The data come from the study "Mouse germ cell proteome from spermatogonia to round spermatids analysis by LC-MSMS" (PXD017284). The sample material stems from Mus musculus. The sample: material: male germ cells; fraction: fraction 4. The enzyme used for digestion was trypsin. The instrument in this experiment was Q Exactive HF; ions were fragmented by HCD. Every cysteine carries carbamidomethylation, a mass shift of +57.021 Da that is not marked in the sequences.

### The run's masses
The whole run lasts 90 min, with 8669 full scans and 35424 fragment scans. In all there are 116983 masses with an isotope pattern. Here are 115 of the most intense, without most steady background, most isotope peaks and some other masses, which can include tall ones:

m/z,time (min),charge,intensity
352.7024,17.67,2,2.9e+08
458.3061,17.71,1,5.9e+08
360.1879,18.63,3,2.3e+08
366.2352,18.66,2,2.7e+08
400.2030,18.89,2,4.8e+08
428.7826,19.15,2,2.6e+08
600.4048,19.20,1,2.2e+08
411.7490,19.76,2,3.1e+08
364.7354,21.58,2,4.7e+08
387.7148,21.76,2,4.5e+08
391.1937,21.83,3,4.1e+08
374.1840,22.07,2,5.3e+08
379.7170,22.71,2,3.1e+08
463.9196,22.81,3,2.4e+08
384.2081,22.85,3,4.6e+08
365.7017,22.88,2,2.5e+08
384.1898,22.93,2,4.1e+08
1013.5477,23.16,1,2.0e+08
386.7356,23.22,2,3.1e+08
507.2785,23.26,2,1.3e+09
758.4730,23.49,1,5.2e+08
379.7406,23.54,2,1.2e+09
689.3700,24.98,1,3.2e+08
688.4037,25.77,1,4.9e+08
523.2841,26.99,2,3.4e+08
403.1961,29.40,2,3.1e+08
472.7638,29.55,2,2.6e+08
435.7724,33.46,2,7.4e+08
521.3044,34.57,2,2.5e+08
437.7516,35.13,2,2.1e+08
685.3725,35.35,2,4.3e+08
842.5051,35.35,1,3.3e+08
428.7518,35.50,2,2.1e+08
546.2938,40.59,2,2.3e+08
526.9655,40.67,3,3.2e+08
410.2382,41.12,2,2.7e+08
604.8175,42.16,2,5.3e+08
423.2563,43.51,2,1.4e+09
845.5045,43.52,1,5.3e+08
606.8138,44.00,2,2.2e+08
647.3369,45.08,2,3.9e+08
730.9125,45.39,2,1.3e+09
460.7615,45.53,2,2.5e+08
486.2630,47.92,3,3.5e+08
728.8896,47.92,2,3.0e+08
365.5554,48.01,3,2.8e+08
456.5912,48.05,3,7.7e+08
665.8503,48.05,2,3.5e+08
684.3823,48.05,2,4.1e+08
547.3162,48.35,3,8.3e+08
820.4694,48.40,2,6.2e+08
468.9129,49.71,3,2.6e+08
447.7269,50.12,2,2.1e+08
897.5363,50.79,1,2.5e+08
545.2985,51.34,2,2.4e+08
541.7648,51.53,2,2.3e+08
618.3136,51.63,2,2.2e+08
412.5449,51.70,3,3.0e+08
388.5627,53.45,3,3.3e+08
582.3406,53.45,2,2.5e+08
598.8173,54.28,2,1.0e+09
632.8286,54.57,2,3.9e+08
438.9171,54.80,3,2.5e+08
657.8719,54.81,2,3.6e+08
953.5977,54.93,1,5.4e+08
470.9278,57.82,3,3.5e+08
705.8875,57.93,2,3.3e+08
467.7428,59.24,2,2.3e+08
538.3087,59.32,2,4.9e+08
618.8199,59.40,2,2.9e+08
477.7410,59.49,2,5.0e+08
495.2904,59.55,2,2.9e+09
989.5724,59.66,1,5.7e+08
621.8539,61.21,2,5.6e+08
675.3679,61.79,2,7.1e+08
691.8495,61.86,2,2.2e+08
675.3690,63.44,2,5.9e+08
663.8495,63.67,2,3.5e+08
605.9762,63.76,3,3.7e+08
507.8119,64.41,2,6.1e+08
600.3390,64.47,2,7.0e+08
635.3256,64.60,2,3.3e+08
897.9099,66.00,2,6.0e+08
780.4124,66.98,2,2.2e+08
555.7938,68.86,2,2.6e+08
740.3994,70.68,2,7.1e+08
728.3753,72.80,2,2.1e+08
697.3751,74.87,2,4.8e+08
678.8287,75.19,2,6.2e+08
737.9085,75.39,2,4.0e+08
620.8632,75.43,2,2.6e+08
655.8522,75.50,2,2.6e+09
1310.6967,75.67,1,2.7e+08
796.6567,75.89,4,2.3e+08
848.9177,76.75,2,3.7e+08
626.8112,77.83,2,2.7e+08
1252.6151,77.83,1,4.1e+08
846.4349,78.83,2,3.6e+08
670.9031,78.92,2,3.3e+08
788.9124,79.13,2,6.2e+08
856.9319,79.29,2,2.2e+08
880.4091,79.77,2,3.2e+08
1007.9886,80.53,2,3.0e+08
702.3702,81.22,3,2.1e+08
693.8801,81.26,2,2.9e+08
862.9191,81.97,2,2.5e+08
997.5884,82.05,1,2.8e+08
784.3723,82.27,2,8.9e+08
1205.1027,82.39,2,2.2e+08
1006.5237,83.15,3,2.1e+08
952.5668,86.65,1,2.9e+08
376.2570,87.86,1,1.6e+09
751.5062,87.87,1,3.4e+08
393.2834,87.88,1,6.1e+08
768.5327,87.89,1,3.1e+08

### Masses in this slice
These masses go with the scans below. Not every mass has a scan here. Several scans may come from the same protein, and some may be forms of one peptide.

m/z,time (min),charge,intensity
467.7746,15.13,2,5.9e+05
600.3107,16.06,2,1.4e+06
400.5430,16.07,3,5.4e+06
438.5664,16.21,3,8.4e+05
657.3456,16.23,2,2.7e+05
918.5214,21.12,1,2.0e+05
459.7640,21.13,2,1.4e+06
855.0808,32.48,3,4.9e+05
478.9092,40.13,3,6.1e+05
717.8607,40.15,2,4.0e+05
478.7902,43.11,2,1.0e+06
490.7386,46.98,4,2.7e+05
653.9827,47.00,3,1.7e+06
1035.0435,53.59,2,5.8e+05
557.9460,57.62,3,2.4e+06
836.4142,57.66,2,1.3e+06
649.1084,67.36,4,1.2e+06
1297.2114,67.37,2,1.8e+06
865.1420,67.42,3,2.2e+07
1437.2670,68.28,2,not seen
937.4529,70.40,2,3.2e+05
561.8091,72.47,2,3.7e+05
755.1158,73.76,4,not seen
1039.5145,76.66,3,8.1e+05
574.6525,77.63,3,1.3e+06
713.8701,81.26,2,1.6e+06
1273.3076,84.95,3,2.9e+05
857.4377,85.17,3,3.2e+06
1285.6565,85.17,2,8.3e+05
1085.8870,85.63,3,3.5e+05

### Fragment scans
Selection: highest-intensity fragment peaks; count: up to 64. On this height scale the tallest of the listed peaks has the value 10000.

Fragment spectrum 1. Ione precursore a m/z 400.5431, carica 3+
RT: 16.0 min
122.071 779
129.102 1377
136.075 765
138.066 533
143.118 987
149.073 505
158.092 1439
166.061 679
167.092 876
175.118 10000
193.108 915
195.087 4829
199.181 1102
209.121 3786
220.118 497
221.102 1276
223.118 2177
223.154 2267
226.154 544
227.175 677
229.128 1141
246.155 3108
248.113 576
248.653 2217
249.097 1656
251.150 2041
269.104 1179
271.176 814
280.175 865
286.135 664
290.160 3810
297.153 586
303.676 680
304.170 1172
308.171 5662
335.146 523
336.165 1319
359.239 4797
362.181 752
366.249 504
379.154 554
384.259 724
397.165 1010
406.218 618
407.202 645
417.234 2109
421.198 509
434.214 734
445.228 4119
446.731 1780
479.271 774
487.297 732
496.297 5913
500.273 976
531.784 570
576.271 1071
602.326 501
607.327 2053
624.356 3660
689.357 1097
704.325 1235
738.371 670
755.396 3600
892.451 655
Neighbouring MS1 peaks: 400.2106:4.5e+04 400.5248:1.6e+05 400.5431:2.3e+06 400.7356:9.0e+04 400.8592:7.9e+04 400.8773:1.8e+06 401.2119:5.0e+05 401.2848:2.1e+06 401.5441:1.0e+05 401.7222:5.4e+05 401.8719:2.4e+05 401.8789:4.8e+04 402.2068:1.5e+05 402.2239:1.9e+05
Peak annotations: 175.118 is y1, 246.155 is y2, 359.239 is y3, 496.297 is y4, 248.653 is y4^2+, 624.356 is y5, 755.396 is y6, 892.451 is y7, 446.731 is y7^2+, 531.784 is y9^2+, 195.087 is b2, 308.171 is b3, 445.228 is b4, 223.118 is b4^2+, 576.271 is b5, 704.325 is b6, 421.198 is b7^2+, 158.092 is y1-NH3, 229.128 is y2-NH3, 479.271 is y4-NH3, 607.327 is y5-NH3, 304.170 is y5-NH3^2+, 738.371 is y6-NH3, 290.160 is b3-H2O, 167.092 is a2, 280.175 is a3, 417.234 is a4, 223.154 is int(IH-CO), 251.150 is int(IH), 269.104 is int(HM), 397.165 is int(HMQ)
Proposed peptides:
  HGIHMQHIAR, near certain, 99%
Protein: Low molecular weight phosphotyrosine protein phosphatase (Acp1, Q9D358)

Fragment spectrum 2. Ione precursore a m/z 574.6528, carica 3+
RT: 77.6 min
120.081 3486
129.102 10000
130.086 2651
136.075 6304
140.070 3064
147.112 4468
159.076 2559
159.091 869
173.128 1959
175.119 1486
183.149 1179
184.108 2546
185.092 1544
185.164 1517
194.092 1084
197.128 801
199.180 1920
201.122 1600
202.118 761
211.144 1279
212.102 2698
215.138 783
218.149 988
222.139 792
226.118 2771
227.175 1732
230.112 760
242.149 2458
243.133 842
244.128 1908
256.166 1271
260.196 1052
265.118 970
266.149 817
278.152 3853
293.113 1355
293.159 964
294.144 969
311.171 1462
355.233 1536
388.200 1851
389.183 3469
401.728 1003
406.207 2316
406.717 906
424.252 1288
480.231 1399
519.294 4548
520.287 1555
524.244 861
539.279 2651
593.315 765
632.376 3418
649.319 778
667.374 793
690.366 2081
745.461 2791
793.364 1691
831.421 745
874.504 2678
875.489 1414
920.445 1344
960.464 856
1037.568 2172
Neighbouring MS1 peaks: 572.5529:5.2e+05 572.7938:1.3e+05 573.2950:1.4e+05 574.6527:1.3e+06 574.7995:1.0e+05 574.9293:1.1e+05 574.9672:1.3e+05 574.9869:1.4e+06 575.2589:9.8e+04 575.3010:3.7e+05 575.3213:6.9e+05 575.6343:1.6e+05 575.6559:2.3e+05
Peak annotations: 147.112 is y1, 278.152 is y2, 406.207 is y3, 519.294 is y4, 632.376 is y5, 745.461 is y6, 874.504 is y7, 1037.568 is y8, 230.112 is b2, 129.102 is y1-H2O, 130.086 is y1-NH3, 388.200 is y3-H2O, 389.183 is y3-NH3, 212.102 is b2-H2O, 311.171 is b3-H2O, 424.252 is b4-H2O, 539.279 is b5-H2O, 667.374 is b6-H2O, 831.421 is b7-NH3, 960.464 is b8-NH3, 202.118 is a2, 173.128 is int(TV-CO), 199.180 is int(LL-CO), 201.122 is int(TV), 215.138 is int(EL-CO), 227.175 is int(LL), 242.149 is int(LQ), 243.133 is int(EL), 244.128 is int(DK), 265.118 is int(YE-CO), 293.113 is int(YE), 355.233 is int(LLQ), 136.075 is imm Y
Proposed peptides:
  QTVLDKYELLLQMK, near certain, 99%
Protein: Vacuolar protein sorting-associated protein 37A (Vps37a, Q8CHS8)

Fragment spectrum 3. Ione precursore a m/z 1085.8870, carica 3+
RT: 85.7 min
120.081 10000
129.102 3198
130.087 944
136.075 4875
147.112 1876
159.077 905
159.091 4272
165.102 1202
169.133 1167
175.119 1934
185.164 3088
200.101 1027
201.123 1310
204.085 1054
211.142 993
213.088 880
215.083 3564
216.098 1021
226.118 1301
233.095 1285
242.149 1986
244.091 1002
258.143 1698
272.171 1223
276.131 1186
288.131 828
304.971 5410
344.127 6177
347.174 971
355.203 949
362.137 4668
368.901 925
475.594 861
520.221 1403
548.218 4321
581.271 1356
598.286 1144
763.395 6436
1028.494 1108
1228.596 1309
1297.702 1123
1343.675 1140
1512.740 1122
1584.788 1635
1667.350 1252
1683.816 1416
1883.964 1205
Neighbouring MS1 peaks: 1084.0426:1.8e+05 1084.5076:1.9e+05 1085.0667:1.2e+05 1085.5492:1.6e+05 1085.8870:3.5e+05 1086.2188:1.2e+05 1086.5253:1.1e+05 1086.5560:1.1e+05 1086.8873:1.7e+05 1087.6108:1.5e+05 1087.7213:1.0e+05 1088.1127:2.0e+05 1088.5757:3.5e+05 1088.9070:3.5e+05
Peak annotations: 147.112 is y1, 763.395 is y6, 1343.675 is y11, 1584.788 is y13, 1883.964 is y16, 1297.702 is y22^2+, 233.095 is b2, 362.137 is b3, 548.218 is b4, 129.102 is y1-H2O, 130.087 is y1-NH3, 258.143 is y2-H2O, 215.083 is b2-H2O, 344.127 is b3-H2O, 520.221 is a4, 201.123 is int(LS), 216.098 is int(QD-CO), 226.118 is int(QP), 242.149 is int(IQ), 244.091 is int(QD), 136.075 is imm Y, 159.091 is imm W
Proposed peptides:
  MTEWIQQNNILSIVLQDSLHQPQYVEK via the M+1 peak, very likely, 85%
Protein: Ubiquitin carboxyl-terminal hydrolase 9Y (Usp9y, F8VPU6)

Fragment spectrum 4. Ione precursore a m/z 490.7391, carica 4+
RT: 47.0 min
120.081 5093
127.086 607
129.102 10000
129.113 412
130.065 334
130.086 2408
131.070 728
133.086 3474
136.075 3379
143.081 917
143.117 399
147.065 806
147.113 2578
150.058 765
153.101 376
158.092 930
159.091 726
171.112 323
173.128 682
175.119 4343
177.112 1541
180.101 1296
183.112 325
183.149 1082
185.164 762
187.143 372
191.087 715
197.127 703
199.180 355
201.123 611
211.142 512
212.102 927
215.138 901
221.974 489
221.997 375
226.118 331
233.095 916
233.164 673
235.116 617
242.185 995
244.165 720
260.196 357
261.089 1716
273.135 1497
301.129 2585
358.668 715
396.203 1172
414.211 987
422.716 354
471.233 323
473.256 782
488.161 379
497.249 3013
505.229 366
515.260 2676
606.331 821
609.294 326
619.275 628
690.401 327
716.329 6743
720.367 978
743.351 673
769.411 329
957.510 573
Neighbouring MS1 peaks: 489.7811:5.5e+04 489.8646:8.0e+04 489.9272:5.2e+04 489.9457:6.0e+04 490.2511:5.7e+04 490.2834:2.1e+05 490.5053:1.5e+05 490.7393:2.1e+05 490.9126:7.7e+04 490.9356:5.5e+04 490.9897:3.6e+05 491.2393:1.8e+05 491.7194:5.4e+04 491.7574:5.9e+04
Peak annotations: 175.119 is y1, 505.229 is y5, 619.275 is y6, 716.329 is y7, 358.668 is y7^2+, 422.716 is y8^2+, 957.510 is y9, 609.294 is y11^2+, 301.129 is b2, 414.211 is b3, 515.260 is b4, 743.351 is b6, 158.092 is y1-NH3, 396.203 is b3-H2O, 497.249 is b4-H2O, 273.135 is a2, 129.113 is imm R, 136.075 is imm Y
Proposed peptides:
  HYITPMMELKPNAGSDR, near certain, 99%
Protein: Ran-specific GTPase-activating protein (Ranbp1, P34022)

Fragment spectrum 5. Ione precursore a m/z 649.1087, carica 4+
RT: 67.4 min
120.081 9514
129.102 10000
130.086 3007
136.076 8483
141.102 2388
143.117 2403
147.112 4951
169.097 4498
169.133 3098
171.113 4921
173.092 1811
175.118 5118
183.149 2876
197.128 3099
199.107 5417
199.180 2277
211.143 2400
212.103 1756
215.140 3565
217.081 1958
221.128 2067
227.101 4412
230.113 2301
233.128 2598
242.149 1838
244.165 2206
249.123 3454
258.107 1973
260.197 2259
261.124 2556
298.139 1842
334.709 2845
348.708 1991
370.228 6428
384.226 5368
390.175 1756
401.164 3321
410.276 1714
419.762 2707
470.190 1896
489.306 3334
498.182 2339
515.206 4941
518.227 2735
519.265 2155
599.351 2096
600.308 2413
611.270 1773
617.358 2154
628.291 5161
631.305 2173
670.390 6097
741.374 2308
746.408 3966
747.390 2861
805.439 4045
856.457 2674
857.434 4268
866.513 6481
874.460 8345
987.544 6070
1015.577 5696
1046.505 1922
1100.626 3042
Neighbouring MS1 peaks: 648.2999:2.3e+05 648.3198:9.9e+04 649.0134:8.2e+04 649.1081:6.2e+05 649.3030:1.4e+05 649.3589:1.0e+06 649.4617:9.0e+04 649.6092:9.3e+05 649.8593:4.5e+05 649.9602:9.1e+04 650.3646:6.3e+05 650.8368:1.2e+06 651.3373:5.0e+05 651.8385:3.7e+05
Peak annotations: 147.112 is y1, 260.197 is y2, 489.306 is y4, 617.358 is y5, 746.408 is y6, 874.460 is y7, 987.544 is y8, 1100.626 is y9, 169.097 is b2, 410.276 is b4, 670.390 is b6, 384.226 is b7^2+, 866.513 is b8, 129.102 is y1-H2O, 130.086 is y1-NH3, 599.351 is y5-H2O, 856.457 is y7-H2O, 857.434 is y7-NH3, 197.128 is b4-NH3^2+, 141.102 is a2, 401.164 is int(PTSD), 515.206 is int(PTSDN), 628.291 is int(PTSDNI), 136.076 is imm Y
Proposed peptides:
  APLKPYPVPTSDNILIQEQTQLK, near certain, 99%
Protein: Isoleucine--tRNA ligase, cytoplasmic (Iars1, Q8BU30)

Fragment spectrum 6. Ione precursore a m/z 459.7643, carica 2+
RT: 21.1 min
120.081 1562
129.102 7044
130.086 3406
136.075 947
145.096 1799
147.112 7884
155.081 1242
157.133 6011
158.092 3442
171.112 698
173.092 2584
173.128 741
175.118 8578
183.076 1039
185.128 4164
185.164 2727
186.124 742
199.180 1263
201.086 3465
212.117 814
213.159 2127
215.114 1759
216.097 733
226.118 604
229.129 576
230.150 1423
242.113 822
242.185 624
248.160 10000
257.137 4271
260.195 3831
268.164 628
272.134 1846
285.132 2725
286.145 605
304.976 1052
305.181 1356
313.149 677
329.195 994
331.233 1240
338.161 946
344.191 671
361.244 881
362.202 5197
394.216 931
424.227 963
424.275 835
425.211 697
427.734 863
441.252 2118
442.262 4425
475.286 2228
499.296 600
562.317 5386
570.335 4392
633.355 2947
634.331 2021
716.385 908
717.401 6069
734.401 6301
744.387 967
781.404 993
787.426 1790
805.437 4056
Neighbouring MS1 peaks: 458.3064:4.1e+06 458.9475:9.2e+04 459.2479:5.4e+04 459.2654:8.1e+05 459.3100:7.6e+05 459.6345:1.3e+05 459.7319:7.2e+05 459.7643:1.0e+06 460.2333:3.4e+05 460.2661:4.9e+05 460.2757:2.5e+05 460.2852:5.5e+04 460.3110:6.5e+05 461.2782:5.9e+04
Peak annotations: 147.112 is y1, 248.160 is y2, 305.181 is y3, 362.202 is y4, 475.286 is y5, 562.317 is y6, 633.355 is y7, 734.401 is y8, 805.437 is y9, 185.128 is b2, 129.102 is y1-H2O, 130.086 is y1-NH3, 230.150 is y2-H2O, 344.191 is y4-H2O, 716.385 is y8-H2O, 787.426 is y9-H2O, 394.216 is y9-H2O^2+, 268.164 is b3-H2O, 157.133 is a2, 145.096 is int(AT-CO), 155.081 is int(AT-H2O), 171.112 is int(IG), 173.092 is int(AT), 216.097 is int(GGT)
Proposed peptides:
  IATASIGGTK, near certain, 99%
Protein: Vacuolar protein sorting 13D (Vps13d, B1ART2)

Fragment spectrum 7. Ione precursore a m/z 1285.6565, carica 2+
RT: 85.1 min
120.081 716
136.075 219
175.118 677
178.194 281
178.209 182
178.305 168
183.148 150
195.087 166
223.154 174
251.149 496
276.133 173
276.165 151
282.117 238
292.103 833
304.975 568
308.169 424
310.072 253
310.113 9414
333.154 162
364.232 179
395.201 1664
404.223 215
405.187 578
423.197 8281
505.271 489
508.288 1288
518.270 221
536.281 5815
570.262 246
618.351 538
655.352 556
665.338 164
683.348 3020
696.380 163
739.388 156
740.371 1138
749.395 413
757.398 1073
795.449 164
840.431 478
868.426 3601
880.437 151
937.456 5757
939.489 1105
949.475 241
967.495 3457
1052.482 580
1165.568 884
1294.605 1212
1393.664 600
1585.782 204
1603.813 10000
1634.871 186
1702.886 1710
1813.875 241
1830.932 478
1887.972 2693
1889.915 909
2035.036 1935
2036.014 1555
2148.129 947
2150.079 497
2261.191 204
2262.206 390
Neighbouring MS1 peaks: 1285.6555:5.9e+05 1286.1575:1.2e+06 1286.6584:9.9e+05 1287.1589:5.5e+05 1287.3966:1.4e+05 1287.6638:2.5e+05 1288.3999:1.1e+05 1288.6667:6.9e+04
Peak annotations: 175.118 is y1, 276.165 is y2, 404.223 is y3, 505.271 is y4, 618.351 is y5, 749.395 is y6, 880.437 is y7, 937.456 is y8, 1052.482 is y9, 1165.568 is y10, 1294.605 is y11, 1393.664 is y12, 1603.813 is y14, 1702.886 is y15, 1830.932 is y16, 1887.972 is y17, 2035.036 is y18, 2148.129 is y19, 2261.191 is y20, 310.113 is b3, 423.197 is b4, 536.281 is b5, 683.348 is b6, 740.371 is b7, 868.426 is b8, 967.495 is b9, 292.103 is b3-H2O, 405.187 is b4-H2O, 518.270 is b5-H2O, 665.338 is b6-H2O, 949.475 is b9-H2O, 2150.079 is b20-NH3, 282.117 is a3, 395.201 is a4, 508.288 is a5, 655.352 is a6, 840.431 is a8, 195.087 is int(GH), 223.154 is int(HL-CO), 251.149 is int(HL), 308.169 is int(GHL), 333.154 is int(FGQ), 364.232 is int(HLL), 120.081 is imm F, 2262.206 is y20 isotope
Proposed peptides:
  DGHLLFGQVPLVEIDGMMLTQTR, near certain, 99%
Protein: Glutathione S-transferase A4 (Gsta4, P24472)

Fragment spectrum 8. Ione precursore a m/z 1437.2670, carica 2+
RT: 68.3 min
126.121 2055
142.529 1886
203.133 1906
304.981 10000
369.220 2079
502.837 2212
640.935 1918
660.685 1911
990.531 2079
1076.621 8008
Peak annotations: 369.220 is y3, 1076.621 is y11, 990.531 is b11
Proposed peptides:
  HELLLGAAGAGPGAGPQQATPGALLQAGPPR, toss-up, 60%
Protein: U5 small nuclear ribonucleoprotein 40 kDa protein (Snrnp40, Q6PE01), if the peptide is right

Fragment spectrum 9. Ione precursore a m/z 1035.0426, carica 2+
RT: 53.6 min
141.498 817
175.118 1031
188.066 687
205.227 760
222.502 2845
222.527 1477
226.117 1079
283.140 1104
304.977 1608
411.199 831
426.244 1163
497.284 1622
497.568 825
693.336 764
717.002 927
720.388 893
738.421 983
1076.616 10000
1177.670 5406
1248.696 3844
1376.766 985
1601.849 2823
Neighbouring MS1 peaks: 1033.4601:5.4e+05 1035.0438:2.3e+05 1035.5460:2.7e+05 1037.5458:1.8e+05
Peak annotations: 175.118 is y1, 426.244 is y4, 497.284 is y5, 738.421 is y7, 1076.616 is y11, 1177.670 is y12, 1248.696 is y13, 1376.766 is y14, 1601.849 is y16, 283.140 is b4, 411.199 is b6, 693.336 is b9, 226.117 is int(PQ)
Proposed peptides:
  GAGPGAGPQQATPGALLQAGPPR, near certain, 99%
Protein: U5 small nuclear ribonucleoprotein 40 kDa protein (Snrnp40, Q6PE01)

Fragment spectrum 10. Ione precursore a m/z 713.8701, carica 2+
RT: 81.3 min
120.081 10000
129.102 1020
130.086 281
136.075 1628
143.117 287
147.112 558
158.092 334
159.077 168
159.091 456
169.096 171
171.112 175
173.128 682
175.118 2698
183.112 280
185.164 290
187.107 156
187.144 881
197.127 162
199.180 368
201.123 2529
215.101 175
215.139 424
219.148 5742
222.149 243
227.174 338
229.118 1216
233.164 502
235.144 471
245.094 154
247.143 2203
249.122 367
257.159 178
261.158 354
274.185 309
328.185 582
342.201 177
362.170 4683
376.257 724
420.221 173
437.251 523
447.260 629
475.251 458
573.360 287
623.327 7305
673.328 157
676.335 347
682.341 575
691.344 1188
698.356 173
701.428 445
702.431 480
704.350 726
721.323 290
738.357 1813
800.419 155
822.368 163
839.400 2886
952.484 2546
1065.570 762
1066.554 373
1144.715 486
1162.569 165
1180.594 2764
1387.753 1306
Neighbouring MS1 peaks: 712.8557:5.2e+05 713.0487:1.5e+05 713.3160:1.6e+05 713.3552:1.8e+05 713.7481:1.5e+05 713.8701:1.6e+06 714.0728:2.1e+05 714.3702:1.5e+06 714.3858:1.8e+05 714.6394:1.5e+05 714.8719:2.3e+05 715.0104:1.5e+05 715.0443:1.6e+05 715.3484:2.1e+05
Peak annotations: 175.118 is y1, 274.185 is y2, 437.251 is y3, 623.327 is y4, 738.357 is y5, 839.400 is y6, 952.484 is y7, 1065.570 is y8, 1180.594 is y9, 247.143 is b2, 362.170 is b3, 475.251 is b4, 158.092 is y1-NH3, 257.159 is y2-NH3, 420.221 is y3-NH3, 721.323 is y5-NH3, 822.368 is y6-NH3, 219.148 is a2, 447.260 is a4, 187.107 is int(VD-CO), 187.144 is int(LT-CO), 197.127 is int(LT-H2O), 199.180 is int(IL-CO), 201.123 is int(DI-CO), 215.101 is int(VD), 215.139 is int(LT), 227.174 is int(IL), 229.118 is int(DI), 328.185 is int(VDI), 342.201 is int(DIL), 120.081 is imm F, 136.075 is imm Y, 159.091 is imm W
Proposed peptides:
  FVDILTN[Deamidated]WYVR, near certain, 99%
Protein: Isoleucine--tRNA ligase, cytoplasmic (Iars1, Q8BU30)

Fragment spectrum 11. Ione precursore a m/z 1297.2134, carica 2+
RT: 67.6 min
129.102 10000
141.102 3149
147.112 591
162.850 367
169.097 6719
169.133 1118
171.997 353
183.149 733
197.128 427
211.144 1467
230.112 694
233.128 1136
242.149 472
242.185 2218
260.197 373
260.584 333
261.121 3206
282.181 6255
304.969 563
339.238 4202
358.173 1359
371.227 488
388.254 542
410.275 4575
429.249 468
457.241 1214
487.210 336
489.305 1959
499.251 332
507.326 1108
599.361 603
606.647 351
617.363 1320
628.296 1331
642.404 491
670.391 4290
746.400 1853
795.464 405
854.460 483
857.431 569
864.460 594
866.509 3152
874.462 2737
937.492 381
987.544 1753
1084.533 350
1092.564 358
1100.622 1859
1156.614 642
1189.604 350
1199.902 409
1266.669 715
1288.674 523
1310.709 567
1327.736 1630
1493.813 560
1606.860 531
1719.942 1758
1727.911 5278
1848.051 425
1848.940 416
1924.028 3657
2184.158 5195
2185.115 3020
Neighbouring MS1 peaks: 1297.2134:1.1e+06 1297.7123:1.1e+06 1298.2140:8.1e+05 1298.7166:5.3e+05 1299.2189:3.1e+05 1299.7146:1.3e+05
The same neutral mass as scan 5, at another charge and at about the same time. Recurring here: scan 5's y1, y2, y4, y5, y6, y7, y8 and y9.
Peak annotations: 147.112 is y1, 260.197 is y2, 388.254 is y3, 489.305 is y4, 617.363 is y5, 746.400 is y6, 874.462 is y7, 987.544 is y8, 1100.622 is y9, 1327.736 is y11, 1727.911 is y15, 864.460 is y15^2+, 1924.028 is y17, 2184.158 is y19, 1092.564 is y19^2+, 1156.614 is y20^2+, 169.097 is b2, 282.181 is b3, 410.275 is b4, 507.326 is b5, 670.391 is b6, 866.509 is b8, 1266.669 is b12, 1493.813 is b14, 1606.860 is b15, 1719.942 is b16, 1848.051 is b17, 129.102 is y1-H2O, 242.185 is y2-H2O, 371.227 is y3-NH3, 599.361 is y5-H2O, 857.431 is y7-NH3, 1310.709 is y11-NH3, 141.102 is a2, 169.133 is int(PV-CO), 183.149 is int(PL-CO), 197.128 is int(PV), 211.144 is int(PL), 230.112 is int(QT), 233.128 is int(PY-CO), 242.149 is int(IQ), 261.121 is int(PY), 339.238 is int(PLK), 358.173 is int(PYP), 457.241 is int(PYPV), 487.210 is int(QEQT), 499.251 is int(IQEQ), 628.296 is int(PTSDNI)
Proposed peptides:
  APLKPYPVPTSDNILIQEQTQLK, near certain, 99%
Protein: Isoleucine--tRNA ligase, cytoplasmic (Iars1, Q8BU30)

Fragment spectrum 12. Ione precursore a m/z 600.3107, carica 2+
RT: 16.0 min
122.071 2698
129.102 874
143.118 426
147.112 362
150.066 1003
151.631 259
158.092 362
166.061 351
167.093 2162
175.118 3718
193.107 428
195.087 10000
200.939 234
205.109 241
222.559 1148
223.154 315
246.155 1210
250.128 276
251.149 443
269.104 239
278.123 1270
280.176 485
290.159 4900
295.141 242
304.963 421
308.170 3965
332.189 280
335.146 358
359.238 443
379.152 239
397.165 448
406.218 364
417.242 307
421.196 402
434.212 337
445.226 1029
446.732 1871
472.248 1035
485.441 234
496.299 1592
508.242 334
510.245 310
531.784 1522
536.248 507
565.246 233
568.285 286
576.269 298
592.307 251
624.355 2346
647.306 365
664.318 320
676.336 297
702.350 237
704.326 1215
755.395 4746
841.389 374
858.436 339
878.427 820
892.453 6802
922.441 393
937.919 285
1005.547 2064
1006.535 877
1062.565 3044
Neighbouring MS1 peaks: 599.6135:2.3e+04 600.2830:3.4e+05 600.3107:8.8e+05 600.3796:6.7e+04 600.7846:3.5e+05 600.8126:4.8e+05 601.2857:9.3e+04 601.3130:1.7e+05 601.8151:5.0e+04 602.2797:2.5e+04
Same neutral mass as scan 1, at another charge and at about the same time. Recurring here: that scan's y2, y3, y4, y5, y6, y7, y7^2+ and y9^2+.
Peak annotations: 175.118 is y1, 246.155 is y2, 359.238 is y3, 496.299 is y4, 624.355 is y5, 755.395 is y6, 892.453 is y7, 446.732 is y7^2+, 1005.547 is y8, 1062.565 is y9, 531.784 is y9^2+, 195.087 is b2, 308.170 is b3, 445.226 is b4, 576.269 is b5, 704.326 is b6, 841.389 is b7, 421.196 is b7^2+, 158.092 is y1-NH3, 290.159 is b3-H2O, 167.093 is a2, 280.176 is a3, 676.336 is a6, 223.154 is int(IH-CO), 251.149 is int(IH), 269.104 is int(HM), 397.165 is int(HMQ), 510.245 is int(IHMQ)
Proposed peptides:
  HGIHMQHIAR, near certain, 99%
Protein: Low molecular weight phosphotyrosine protein phosphatase (Acp1, Q9D358)

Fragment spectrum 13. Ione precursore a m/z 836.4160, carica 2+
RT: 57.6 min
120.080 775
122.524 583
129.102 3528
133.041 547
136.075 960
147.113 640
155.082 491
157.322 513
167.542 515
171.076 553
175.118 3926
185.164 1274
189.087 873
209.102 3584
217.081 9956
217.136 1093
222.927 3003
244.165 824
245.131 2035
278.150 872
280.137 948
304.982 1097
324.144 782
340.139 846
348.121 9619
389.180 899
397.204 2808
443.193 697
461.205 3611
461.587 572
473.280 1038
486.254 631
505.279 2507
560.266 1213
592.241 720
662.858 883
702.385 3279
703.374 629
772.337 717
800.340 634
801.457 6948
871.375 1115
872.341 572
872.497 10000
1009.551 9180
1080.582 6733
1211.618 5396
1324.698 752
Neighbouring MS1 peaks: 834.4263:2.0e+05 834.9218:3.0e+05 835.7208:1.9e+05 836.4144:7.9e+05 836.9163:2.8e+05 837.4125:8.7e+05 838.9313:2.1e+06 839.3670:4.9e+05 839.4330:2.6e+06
Peak annotations: 175.118 is y1, 473.280 is y4, 702.385 is y6, 801.457 is y7, 872.497 is y8, 1009.551 is y9, 505.279 is y9^2+, 1080.582 is y10, 1211.618 is y11, 1324.698 is y12, 662.858 is y12^2+, 217.081 is b2, 348.121 is b3, 461.205 is b4, 592.241 is b5, 800.340 is b7, 871.375 is b8, 443.193 is b4-H2O, 189.087 is a2, 209.102 is int(AH), 217.136 is int(ML-CO), 245.131 is int(ML), 280.137 is int(AHA)
Proposed peptides:
  SEMLMAHAVTQLANR, near certain, 99%
Protein: T-complex protein 1 subunit beta (Cct2, P80314)

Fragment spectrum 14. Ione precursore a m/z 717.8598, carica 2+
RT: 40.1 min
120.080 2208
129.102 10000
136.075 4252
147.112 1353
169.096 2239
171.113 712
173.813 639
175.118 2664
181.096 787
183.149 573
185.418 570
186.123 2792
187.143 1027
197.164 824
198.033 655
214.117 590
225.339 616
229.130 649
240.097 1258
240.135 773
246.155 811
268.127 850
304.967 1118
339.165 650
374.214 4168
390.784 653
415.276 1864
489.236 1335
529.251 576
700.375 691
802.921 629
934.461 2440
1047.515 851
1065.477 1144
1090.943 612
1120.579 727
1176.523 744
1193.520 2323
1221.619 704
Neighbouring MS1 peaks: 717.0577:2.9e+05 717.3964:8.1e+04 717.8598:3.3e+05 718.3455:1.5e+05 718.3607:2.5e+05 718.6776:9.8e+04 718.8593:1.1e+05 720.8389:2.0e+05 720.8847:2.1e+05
Peak annotations: 175.118 is y1, 246.155 is y2, 374.214 is y3, 489.236 is y4, 1065.477 is y9, 229.130 is y2-NH3
Proposed peptides:
  KIQMSNLMN[Deamidated]QAR, near certain, 98%
Protein: V-type proton ATPase subunit E 1 (Atp6v1e1, P50518)

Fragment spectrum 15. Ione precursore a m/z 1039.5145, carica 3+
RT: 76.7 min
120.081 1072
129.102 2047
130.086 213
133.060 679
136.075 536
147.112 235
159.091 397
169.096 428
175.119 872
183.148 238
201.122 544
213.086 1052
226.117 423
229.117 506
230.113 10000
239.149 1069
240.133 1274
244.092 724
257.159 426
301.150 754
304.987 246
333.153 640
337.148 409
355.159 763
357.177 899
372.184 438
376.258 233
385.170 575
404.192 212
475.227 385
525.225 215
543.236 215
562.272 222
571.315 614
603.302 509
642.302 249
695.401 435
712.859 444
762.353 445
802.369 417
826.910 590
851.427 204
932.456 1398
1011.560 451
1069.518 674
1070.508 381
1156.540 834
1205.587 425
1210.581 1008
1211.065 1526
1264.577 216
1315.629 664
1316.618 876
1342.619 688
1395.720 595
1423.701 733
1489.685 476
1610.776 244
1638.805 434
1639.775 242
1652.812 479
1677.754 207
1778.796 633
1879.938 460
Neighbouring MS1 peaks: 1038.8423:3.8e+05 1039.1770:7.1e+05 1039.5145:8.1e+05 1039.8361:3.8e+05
Peak annotations: 175.119 is y1, 562.272 is y5, 762.353 is y7, 932.456 is y9, 1069.518 is y10, 1156.540 is y11, 1342.619 is y12, 1489.685 is y13, 1677.754 is y15, 1778.796 is y16, 1210.581 is y23^2+, 1315.629 is y25^2+, 229.117 is b2, 357.177 is b3, 695.401 is b6, 201.122 is a2, 372.184 is int(DQK), 385.170 is int(PATD), 543.236 is int(PATDSA), 120.081 is imm F, 159.091 is imm W
Proposed peptides:
  IDQKPLPATDSAVTSTFWSHGLAEMAGQR via the M+2 peak, near certain, 99%
Protein: PH domain leucine-rich repeat-containing protein phosphatase 2 (Phlpp2, Q8BXA7)

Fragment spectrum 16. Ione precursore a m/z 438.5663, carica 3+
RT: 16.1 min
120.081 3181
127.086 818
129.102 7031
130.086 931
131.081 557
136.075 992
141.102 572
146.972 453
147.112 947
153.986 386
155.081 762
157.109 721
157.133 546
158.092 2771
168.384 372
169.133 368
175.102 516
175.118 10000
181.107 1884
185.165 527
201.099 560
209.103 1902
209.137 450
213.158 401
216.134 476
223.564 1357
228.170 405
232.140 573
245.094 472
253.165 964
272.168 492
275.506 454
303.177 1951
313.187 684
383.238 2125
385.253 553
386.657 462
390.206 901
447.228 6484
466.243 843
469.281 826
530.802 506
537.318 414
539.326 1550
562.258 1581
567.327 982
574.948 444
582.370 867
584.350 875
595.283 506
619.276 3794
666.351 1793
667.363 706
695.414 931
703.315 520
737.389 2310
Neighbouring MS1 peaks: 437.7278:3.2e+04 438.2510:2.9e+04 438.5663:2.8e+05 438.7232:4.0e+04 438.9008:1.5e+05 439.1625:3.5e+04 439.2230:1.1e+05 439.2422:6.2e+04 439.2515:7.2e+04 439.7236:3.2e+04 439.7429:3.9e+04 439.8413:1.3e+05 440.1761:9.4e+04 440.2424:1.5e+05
Peak annotations: 175.118 is y1, 232.140 is y2, 303.177 is y3, 390.206 is y4, 447.228 is y5, 562.258 is y6, 619.276 is y7, 383.238 is b3, 567.327 is b5, 695.414 is b6, 157.109 is y1-H2O, 158.092 is y1-NH3, 539.326 is a5, 216.134 is int(SK), 313.187 is int(PSK)
Proposed peptides:
  [Acetyl]-ALRPSKGDGSAGR, near certain, 99%
Protein: TBC1 domain family member 20 (Tbc1d20, Q9D9I4)

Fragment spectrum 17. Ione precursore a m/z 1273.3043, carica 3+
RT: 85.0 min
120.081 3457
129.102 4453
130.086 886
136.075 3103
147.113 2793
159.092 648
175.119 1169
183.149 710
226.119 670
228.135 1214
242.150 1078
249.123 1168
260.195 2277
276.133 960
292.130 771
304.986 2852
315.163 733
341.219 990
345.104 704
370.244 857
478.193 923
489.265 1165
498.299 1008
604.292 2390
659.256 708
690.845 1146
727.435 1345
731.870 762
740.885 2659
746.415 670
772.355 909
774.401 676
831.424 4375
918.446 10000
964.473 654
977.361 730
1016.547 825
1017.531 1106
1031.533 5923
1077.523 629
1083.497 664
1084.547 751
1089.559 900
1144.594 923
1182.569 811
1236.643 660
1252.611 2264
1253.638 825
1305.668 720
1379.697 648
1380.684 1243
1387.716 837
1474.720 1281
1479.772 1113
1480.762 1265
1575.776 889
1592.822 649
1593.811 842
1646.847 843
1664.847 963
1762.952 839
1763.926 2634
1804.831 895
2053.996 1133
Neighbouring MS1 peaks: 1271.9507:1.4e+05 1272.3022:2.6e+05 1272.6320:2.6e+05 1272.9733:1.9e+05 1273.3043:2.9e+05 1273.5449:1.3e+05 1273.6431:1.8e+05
Peak annotations: 147.113 is y1, 260.195 is y2, 489.265 is y4, 604.292 is y5, 774.401 is y7, 831.424 is y8, 918.446 is y9, 1031.533 is y10, 1144.594 is y11, 1387.716 is y13, 1474.720 is y14, 1575.776 is y15, 1804.831 is y17, 370.244 is b4, 498.299 is b5, 746.415 is b7, 1089.559 is b10, 1252.611 is b11, 1380.684 is b12, 690.845 is b12^2+, 1479.772 is b13, 1592.822 is b14, 1762.952 is b16, 129.102 is y1-H2O, 130.086 is y1-NH3, 731.870 is b13-NH3^2+, 1646.847 is b15-NH3, 228.135 is int(VQ), 242.150 is int(QI), 249.123 is int(TF), 276.133 is int(FQ), 292.130 is int(YQ), 315.163 is int(ISGG), 341.219 is int(QVL), 345.104 is int(DND), 478.193 is int(TFND), 120.081 is imm F, 136.075 is imm Y
Proposed peptides:
  KAAVQTFQNTYQVLAVTFNDTSDQIISGGIDNDIK via the M+3 peak, very likely, 95%
Protein: U5 small nuclear ribonucleoprotein 40 kDa protein (Snrnp40, Q6PE01)

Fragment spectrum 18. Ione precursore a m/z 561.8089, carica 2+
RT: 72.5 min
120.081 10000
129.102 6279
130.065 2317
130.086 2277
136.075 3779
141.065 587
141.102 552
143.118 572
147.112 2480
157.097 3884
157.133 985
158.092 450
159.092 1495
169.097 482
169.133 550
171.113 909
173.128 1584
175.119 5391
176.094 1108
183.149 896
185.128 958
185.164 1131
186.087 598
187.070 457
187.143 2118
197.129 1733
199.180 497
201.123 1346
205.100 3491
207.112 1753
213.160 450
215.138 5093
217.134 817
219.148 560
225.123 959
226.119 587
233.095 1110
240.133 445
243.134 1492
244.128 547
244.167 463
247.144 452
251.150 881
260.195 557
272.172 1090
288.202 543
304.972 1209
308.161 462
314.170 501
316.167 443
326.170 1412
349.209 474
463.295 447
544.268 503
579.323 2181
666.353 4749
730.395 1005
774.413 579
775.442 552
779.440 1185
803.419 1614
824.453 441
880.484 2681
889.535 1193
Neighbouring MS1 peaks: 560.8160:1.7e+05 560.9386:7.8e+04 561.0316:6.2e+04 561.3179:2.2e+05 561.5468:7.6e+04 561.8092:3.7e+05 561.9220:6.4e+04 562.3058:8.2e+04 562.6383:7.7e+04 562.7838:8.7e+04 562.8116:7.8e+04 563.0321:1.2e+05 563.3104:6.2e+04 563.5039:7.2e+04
Peak annotations: 175.119 is y1, 288.202 is y2, 579.323 is y5, 666.353 is y6, 779.440 is y7, 880.484 is y8, 243.134 is b2, 158.092 is y1-NH3, 225.123 is b2-H2O, 326.170 is b3-H2O, 215.138 is a2, 120.081 is imm F
Proposed peptides:
  ELTLSGFSLR, near certain, 99%
Protein: PH domain leucine-rich repeat-containing protein phosphatase 2 (Phlpp2, Q8BXA7)

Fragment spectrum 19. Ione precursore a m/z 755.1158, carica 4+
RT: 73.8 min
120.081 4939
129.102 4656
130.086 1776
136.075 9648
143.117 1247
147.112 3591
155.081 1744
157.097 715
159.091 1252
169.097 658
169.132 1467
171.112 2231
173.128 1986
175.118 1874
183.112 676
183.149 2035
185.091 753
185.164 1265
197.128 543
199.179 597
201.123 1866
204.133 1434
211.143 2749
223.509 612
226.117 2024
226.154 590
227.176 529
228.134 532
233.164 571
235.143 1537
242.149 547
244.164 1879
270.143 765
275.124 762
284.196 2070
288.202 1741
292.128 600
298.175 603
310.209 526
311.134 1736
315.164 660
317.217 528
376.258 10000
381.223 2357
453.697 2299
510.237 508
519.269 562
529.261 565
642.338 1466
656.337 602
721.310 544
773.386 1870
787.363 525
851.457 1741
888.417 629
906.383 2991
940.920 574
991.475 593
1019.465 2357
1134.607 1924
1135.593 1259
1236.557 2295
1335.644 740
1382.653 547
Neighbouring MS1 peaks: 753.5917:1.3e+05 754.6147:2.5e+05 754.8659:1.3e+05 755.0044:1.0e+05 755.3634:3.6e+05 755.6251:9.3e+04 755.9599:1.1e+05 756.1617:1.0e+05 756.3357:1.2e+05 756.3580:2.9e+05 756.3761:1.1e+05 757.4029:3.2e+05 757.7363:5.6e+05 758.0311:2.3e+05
Peak annotations: 147.112 is y1, 204.133 is y2, 317.217 is y3, 519.269 is y5, 656.337 is y6, 787.363 is y7, 888.417 is y8, 1236.557 is y11, 1335.644 is y12, 773.386 is y14^2+, 275.124 is b2, 721.310 is b6, 906.383 is b8, 453.697 is b8^2+, 1019.465 is b9, 510.237 is b9^2+, 1382.653 is b12, 129.102 is y1-H2O, 130.086 is y1-NH3, 991.475 is a9, 298.175 is int(SPL), 310.209 is int(PLV), 120.081 is imm F, 136.075 is imm Y
Proposed peptides:
  HHLMDSQGLYVTSPLVSNFTMHSDLGK via the M+3 peak, near certain, 99%
Protein: Vacuolar protein sorting-associated protein 37A (Vps37a, Q8CHS8)

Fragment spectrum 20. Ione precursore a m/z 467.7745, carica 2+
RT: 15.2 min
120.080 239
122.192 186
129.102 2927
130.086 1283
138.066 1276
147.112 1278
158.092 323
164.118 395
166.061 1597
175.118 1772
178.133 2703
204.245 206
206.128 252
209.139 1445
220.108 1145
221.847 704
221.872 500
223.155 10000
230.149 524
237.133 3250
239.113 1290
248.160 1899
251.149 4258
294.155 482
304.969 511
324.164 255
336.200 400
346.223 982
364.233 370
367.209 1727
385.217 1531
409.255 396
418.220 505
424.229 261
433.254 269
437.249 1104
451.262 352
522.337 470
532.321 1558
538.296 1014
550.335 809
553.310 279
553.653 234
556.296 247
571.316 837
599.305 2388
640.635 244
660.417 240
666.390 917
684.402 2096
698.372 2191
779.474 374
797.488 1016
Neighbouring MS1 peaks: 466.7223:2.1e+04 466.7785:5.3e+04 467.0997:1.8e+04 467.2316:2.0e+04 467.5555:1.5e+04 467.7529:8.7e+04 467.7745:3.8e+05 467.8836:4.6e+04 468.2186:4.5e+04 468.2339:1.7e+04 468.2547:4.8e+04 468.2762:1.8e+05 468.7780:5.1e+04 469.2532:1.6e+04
Peak annotations: 147.112 is y1, 248.160 is y2, 385.217 is y3, 571.316 is y5, 684.402 is y6, 797.488 is y7, 251.149 is b2, 364.233 is b3, 451.262 is b4, 550.335 is b5, 129.102 is y1-H2O, 130.086 is y1-NH3, 230.149 is y2-H2O, 367.209 is y3-H2O, 553.310 is y5-H2O, 666.390 is y6-H2O, 779.474 is y7-H2O, 346.223 is b3-H2O, 433.254 is b4-H2O, 532.321 is b5-H2O, 223.155 is a2, 522.337 is a5, 209.139 is int(VH-CO), 237.133 is int(VH), 239.113 is int(HT), 324.164 is int(SVH), 437.249 is int(ISVH)
Proposed peptides:
  HIISVHTK, toss-up, 50%
  HILSVHTK, toss-up, 50%
These differ only by I and L, which have the same mass.
Protein: Zinc finger protein 711 (Znf711, A2ANX9) (or a close relative)

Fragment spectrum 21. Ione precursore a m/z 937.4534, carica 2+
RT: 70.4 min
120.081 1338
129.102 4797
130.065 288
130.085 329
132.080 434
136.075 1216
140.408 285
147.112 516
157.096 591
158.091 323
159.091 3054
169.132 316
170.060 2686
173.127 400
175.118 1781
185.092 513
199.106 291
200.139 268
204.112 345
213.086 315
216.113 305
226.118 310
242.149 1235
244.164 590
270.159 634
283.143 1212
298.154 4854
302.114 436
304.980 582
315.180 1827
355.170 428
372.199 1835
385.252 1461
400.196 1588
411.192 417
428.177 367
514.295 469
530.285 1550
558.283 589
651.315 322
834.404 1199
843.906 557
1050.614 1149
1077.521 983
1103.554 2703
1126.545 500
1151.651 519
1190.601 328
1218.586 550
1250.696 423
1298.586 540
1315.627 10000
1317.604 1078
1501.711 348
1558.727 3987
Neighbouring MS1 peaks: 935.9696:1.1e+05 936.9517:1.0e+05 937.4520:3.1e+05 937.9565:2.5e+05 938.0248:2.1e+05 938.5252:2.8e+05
Peak annotations: 175.118 is y1, 385.252 is y3, 514.295 is y4, 1103.554 is y9, 1218.586 is y10, 1315.627 is y11, 1501.711 is y12, 1558.727 is y13, 843.906 is y14^2+, 315.180 is b2, 372.199 is b3, 558.283 is b4, 158.091 is y1-NH3, 1298.586 is y11-NH3, 298.154 is b2-NH3, 355.170 is b3-NH3, 530.285 is a4, 185.092 is int(PD-CO), 213.086 is int(PD), 159.091 is imm W
Proposed peptides:
  WKGWPDSTNTWEPLR via the M+1 peak, near certain, 99%
Protein: Histone-lysine N-methyltransferase SUV39H2 (Suv39h2, Q9EQQ0)

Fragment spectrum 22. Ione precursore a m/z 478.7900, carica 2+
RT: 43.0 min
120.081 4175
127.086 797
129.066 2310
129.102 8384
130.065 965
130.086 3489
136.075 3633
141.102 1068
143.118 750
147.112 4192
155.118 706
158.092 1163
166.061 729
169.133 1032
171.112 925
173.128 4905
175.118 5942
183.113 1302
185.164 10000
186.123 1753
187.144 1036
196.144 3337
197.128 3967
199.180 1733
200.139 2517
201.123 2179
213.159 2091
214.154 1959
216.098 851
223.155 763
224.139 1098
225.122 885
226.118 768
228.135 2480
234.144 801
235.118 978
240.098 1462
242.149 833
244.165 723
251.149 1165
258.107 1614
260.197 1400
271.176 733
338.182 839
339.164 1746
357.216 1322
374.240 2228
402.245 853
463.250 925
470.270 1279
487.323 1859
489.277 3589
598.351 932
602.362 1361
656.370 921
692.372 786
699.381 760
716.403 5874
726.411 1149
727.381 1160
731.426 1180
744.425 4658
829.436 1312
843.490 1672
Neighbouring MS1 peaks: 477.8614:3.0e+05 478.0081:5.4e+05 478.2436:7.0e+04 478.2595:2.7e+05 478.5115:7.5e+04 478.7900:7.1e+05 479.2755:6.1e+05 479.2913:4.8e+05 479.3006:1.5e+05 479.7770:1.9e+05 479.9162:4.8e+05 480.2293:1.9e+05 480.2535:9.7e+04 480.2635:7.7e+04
Peak annotations: 147.112 is y1, 260.197 is y2, 374.240 is y3, 487.323 is y4, 244.165 is y4^2+, 744.425 is y6, 843.490 is y7, 213.159 is b2, 129.102 is y1-H2O, 130.086 is y1-NH3, 357.216 is y3-NH3, 598.351 is y5-NH3, 726.411 is y6-H2O, 185.164 is a2
Proposed peptides:
  LVEQLNLK, near certain, 99%
Protein: Ubiquitin carboxyl-terminal hydrolase 9Y (Usp9y, F8VPU6)

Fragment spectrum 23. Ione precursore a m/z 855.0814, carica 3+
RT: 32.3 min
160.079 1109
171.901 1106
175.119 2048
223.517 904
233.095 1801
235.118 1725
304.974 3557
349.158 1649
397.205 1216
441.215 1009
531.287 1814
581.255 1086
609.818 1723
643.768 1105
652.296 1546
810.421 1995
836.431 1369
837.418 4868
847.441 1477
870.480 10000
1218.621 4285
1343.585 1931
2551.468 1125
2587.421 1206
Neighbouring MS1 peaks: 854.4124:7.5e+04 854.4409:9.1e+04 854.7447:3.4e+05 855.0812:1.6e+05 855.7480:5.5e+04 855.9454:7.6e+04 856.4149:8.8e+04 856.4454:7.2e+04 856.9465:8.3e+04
Peak annotations: 175.119 is y1, 531.287 is y5, 870.480 is y8, 1218.621 is y11, 609.818 is y11^2+, 233.095 is b2, 235.118 is int(PH), 349.158 is int(PHN)
Proposed peptides:
  MTGTGMLAHEGSAVPHNPNKPSATR via the M+2 peak, toss-up, 60%
Protein: Vacuolar protein sorting 13D (Vps13d, B1ART2), if the peptide is right

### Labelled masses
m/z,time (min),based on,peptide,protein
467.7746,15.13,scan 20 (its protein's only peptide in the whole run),HIISVHTK (I or L uncertain),Znf711 (or a close relative) (rests on one peptide)
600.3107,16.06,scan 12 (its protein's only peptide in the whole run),HGIHMQHIAR,Acp1 (rests on one peptide)
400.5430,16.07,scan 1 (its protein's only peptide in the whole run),HGIHMQHIAR,Acp1 (rests on one peptide)
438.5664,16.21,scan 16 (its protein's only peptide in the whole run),[Acetyl]-ALRPSKGDGSAGR,Tbc1d20 (rests on one peptide)
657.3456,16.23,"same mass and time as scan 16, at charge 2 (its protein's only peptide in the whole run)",[Acetyl]-ALRPSKGDGSAGR,Tbc1d20 (rests on one peptide)
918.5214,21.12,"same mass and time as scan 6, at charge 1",IATASIGGTK,Vps13d
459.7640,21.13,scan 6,IATASIGGTK,Vps13d
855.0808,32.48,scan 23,MTGTGMLAHEGSAVPHNPNKPSATR via the M+2 peak (uncertain),"Vps13d, if the peptide is right"
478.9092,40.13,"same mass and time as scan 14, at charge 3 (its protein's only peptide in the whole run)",KIQMSNLMN[Deamidated]QAR,Atp6v1e1 (rests on one peptide)
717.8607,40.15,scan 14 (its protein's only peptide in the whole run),KIQMSNLMN[Deamidated]QAR,Atp6v1e1 (rests on one peptide)
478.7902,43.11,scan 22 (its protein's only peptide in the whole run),LVEQLNLK,Usp9y (rests on one peptide)
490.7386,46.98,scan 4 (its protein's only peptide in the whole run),HYITPMMELKPNAGSDR,Ranbp1 (rests on one peptide)
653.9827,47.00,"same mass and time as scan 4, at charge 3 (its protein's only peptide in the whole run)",HYITPMMELKPNAGSDR,Ranbp1 (rests on one peptide)
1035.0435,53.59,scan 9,GAGPGAGPQQATPGALLQAGPPR,Snrnp40
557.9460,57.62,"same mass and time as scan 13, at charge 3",SEMLMAHAVTQLANR,Cct2
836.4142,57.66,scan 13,SEMLMAHAVTQLANR,Cct2
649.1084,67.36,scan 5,APLKPYPVPTSDNILIQEQTQLK,Iars1
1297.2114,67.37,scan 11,APLKPYPVPTSDNILIQEQTQLK,Iars1
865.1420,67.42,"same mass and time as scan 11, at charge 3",APLKPYPVPTSDNILIQEQTQLK,Iars1
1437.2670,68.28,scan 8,HELLLGAAGAGPGAGPQQATPGALLQAGPPR (uncertain),"Snrnp40, if the peptide is right"
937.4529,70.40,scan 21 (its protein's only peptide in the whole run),WKGWPDSTNTWEPLR via the M+1 peak,Suv39h2 (rests on one peptide)
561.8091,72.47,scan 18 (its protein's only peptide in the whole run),ELTLSGFSLR,Phlpp2 (rests on one peptide)
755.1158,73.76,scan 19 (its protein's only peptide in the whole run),HHLMDSQGLYVTSPLVSNFTMHSDLGK via the M+3 peak,Vps37a (rests on one peptide)
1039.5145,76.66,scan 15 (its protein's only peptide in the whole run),IDQKPLPATDSAVTSTFWSHGLAEMAGQR via the M+2 peak,Phlpp2 (rests on one peptide)
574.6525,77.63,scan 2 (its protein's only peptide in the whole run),QTVLDKYELLLQMK,Vps37a (rests on one peptide)
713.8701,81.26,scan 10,FVDILTN[Deamidated]WYVR,Iars1
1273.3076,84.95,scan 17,KAAVQTFQNTYQVLAVTFNDTSDQIISGGIDNDIK via the M+3 peak,Snrnp40
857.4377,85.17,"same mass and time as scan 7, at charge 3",DGHLLFGQVPLVEIDGMMLTQTR,Gsta4
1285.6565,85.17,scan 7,DGHLLFGQVPLVEIDGMMLTQTR,Gsta4
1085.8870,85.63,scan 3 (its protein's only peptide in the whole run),MTEWIQQNNILSIVLQDSLHQPQYVEK via the M+1 peak,Usp9y (rests on one peptide)

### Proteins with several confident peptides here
- Scans 2 and 19: 2 peptides of Vacuolar protein sorting-associated protein 37A (Vps37a, Q8CHS8). These scans cover residues 88-114 and 295-308 of its 397 residues.
- Scans 3 and 22: 2 peptides of Ubiquitin carboxyl-terminal hydrolase 9Y (Usp9y, F8VPU6). These scans cover residues 385-411 and 949-956 of its 2556 residues.
- Scans 5, 10 and 11: 2 peptides of Isoleucine--tRNA ligase, cytoplasmic (Iars1, Q8BU30). These scans cover residues 726-736 and 1039-1061 of its 1262 residues.
- Scans 9 and 17: 2 peptides of U5 small nuclear ribonucleoprotein 40 kDa protein (Snrnp40, Q6PE01). These scans cover residues 30-52 and 185-219 of its 358 residues. Scan 8 may belong here too.
- Scans 15 and 18: 2 peptides of PH domain leucine-rich repeat-containing protein phosphatase 2 (Phlpp2, Q8BXA7). These scans cover residues 471-480 and 764-792 of its 1320 residues.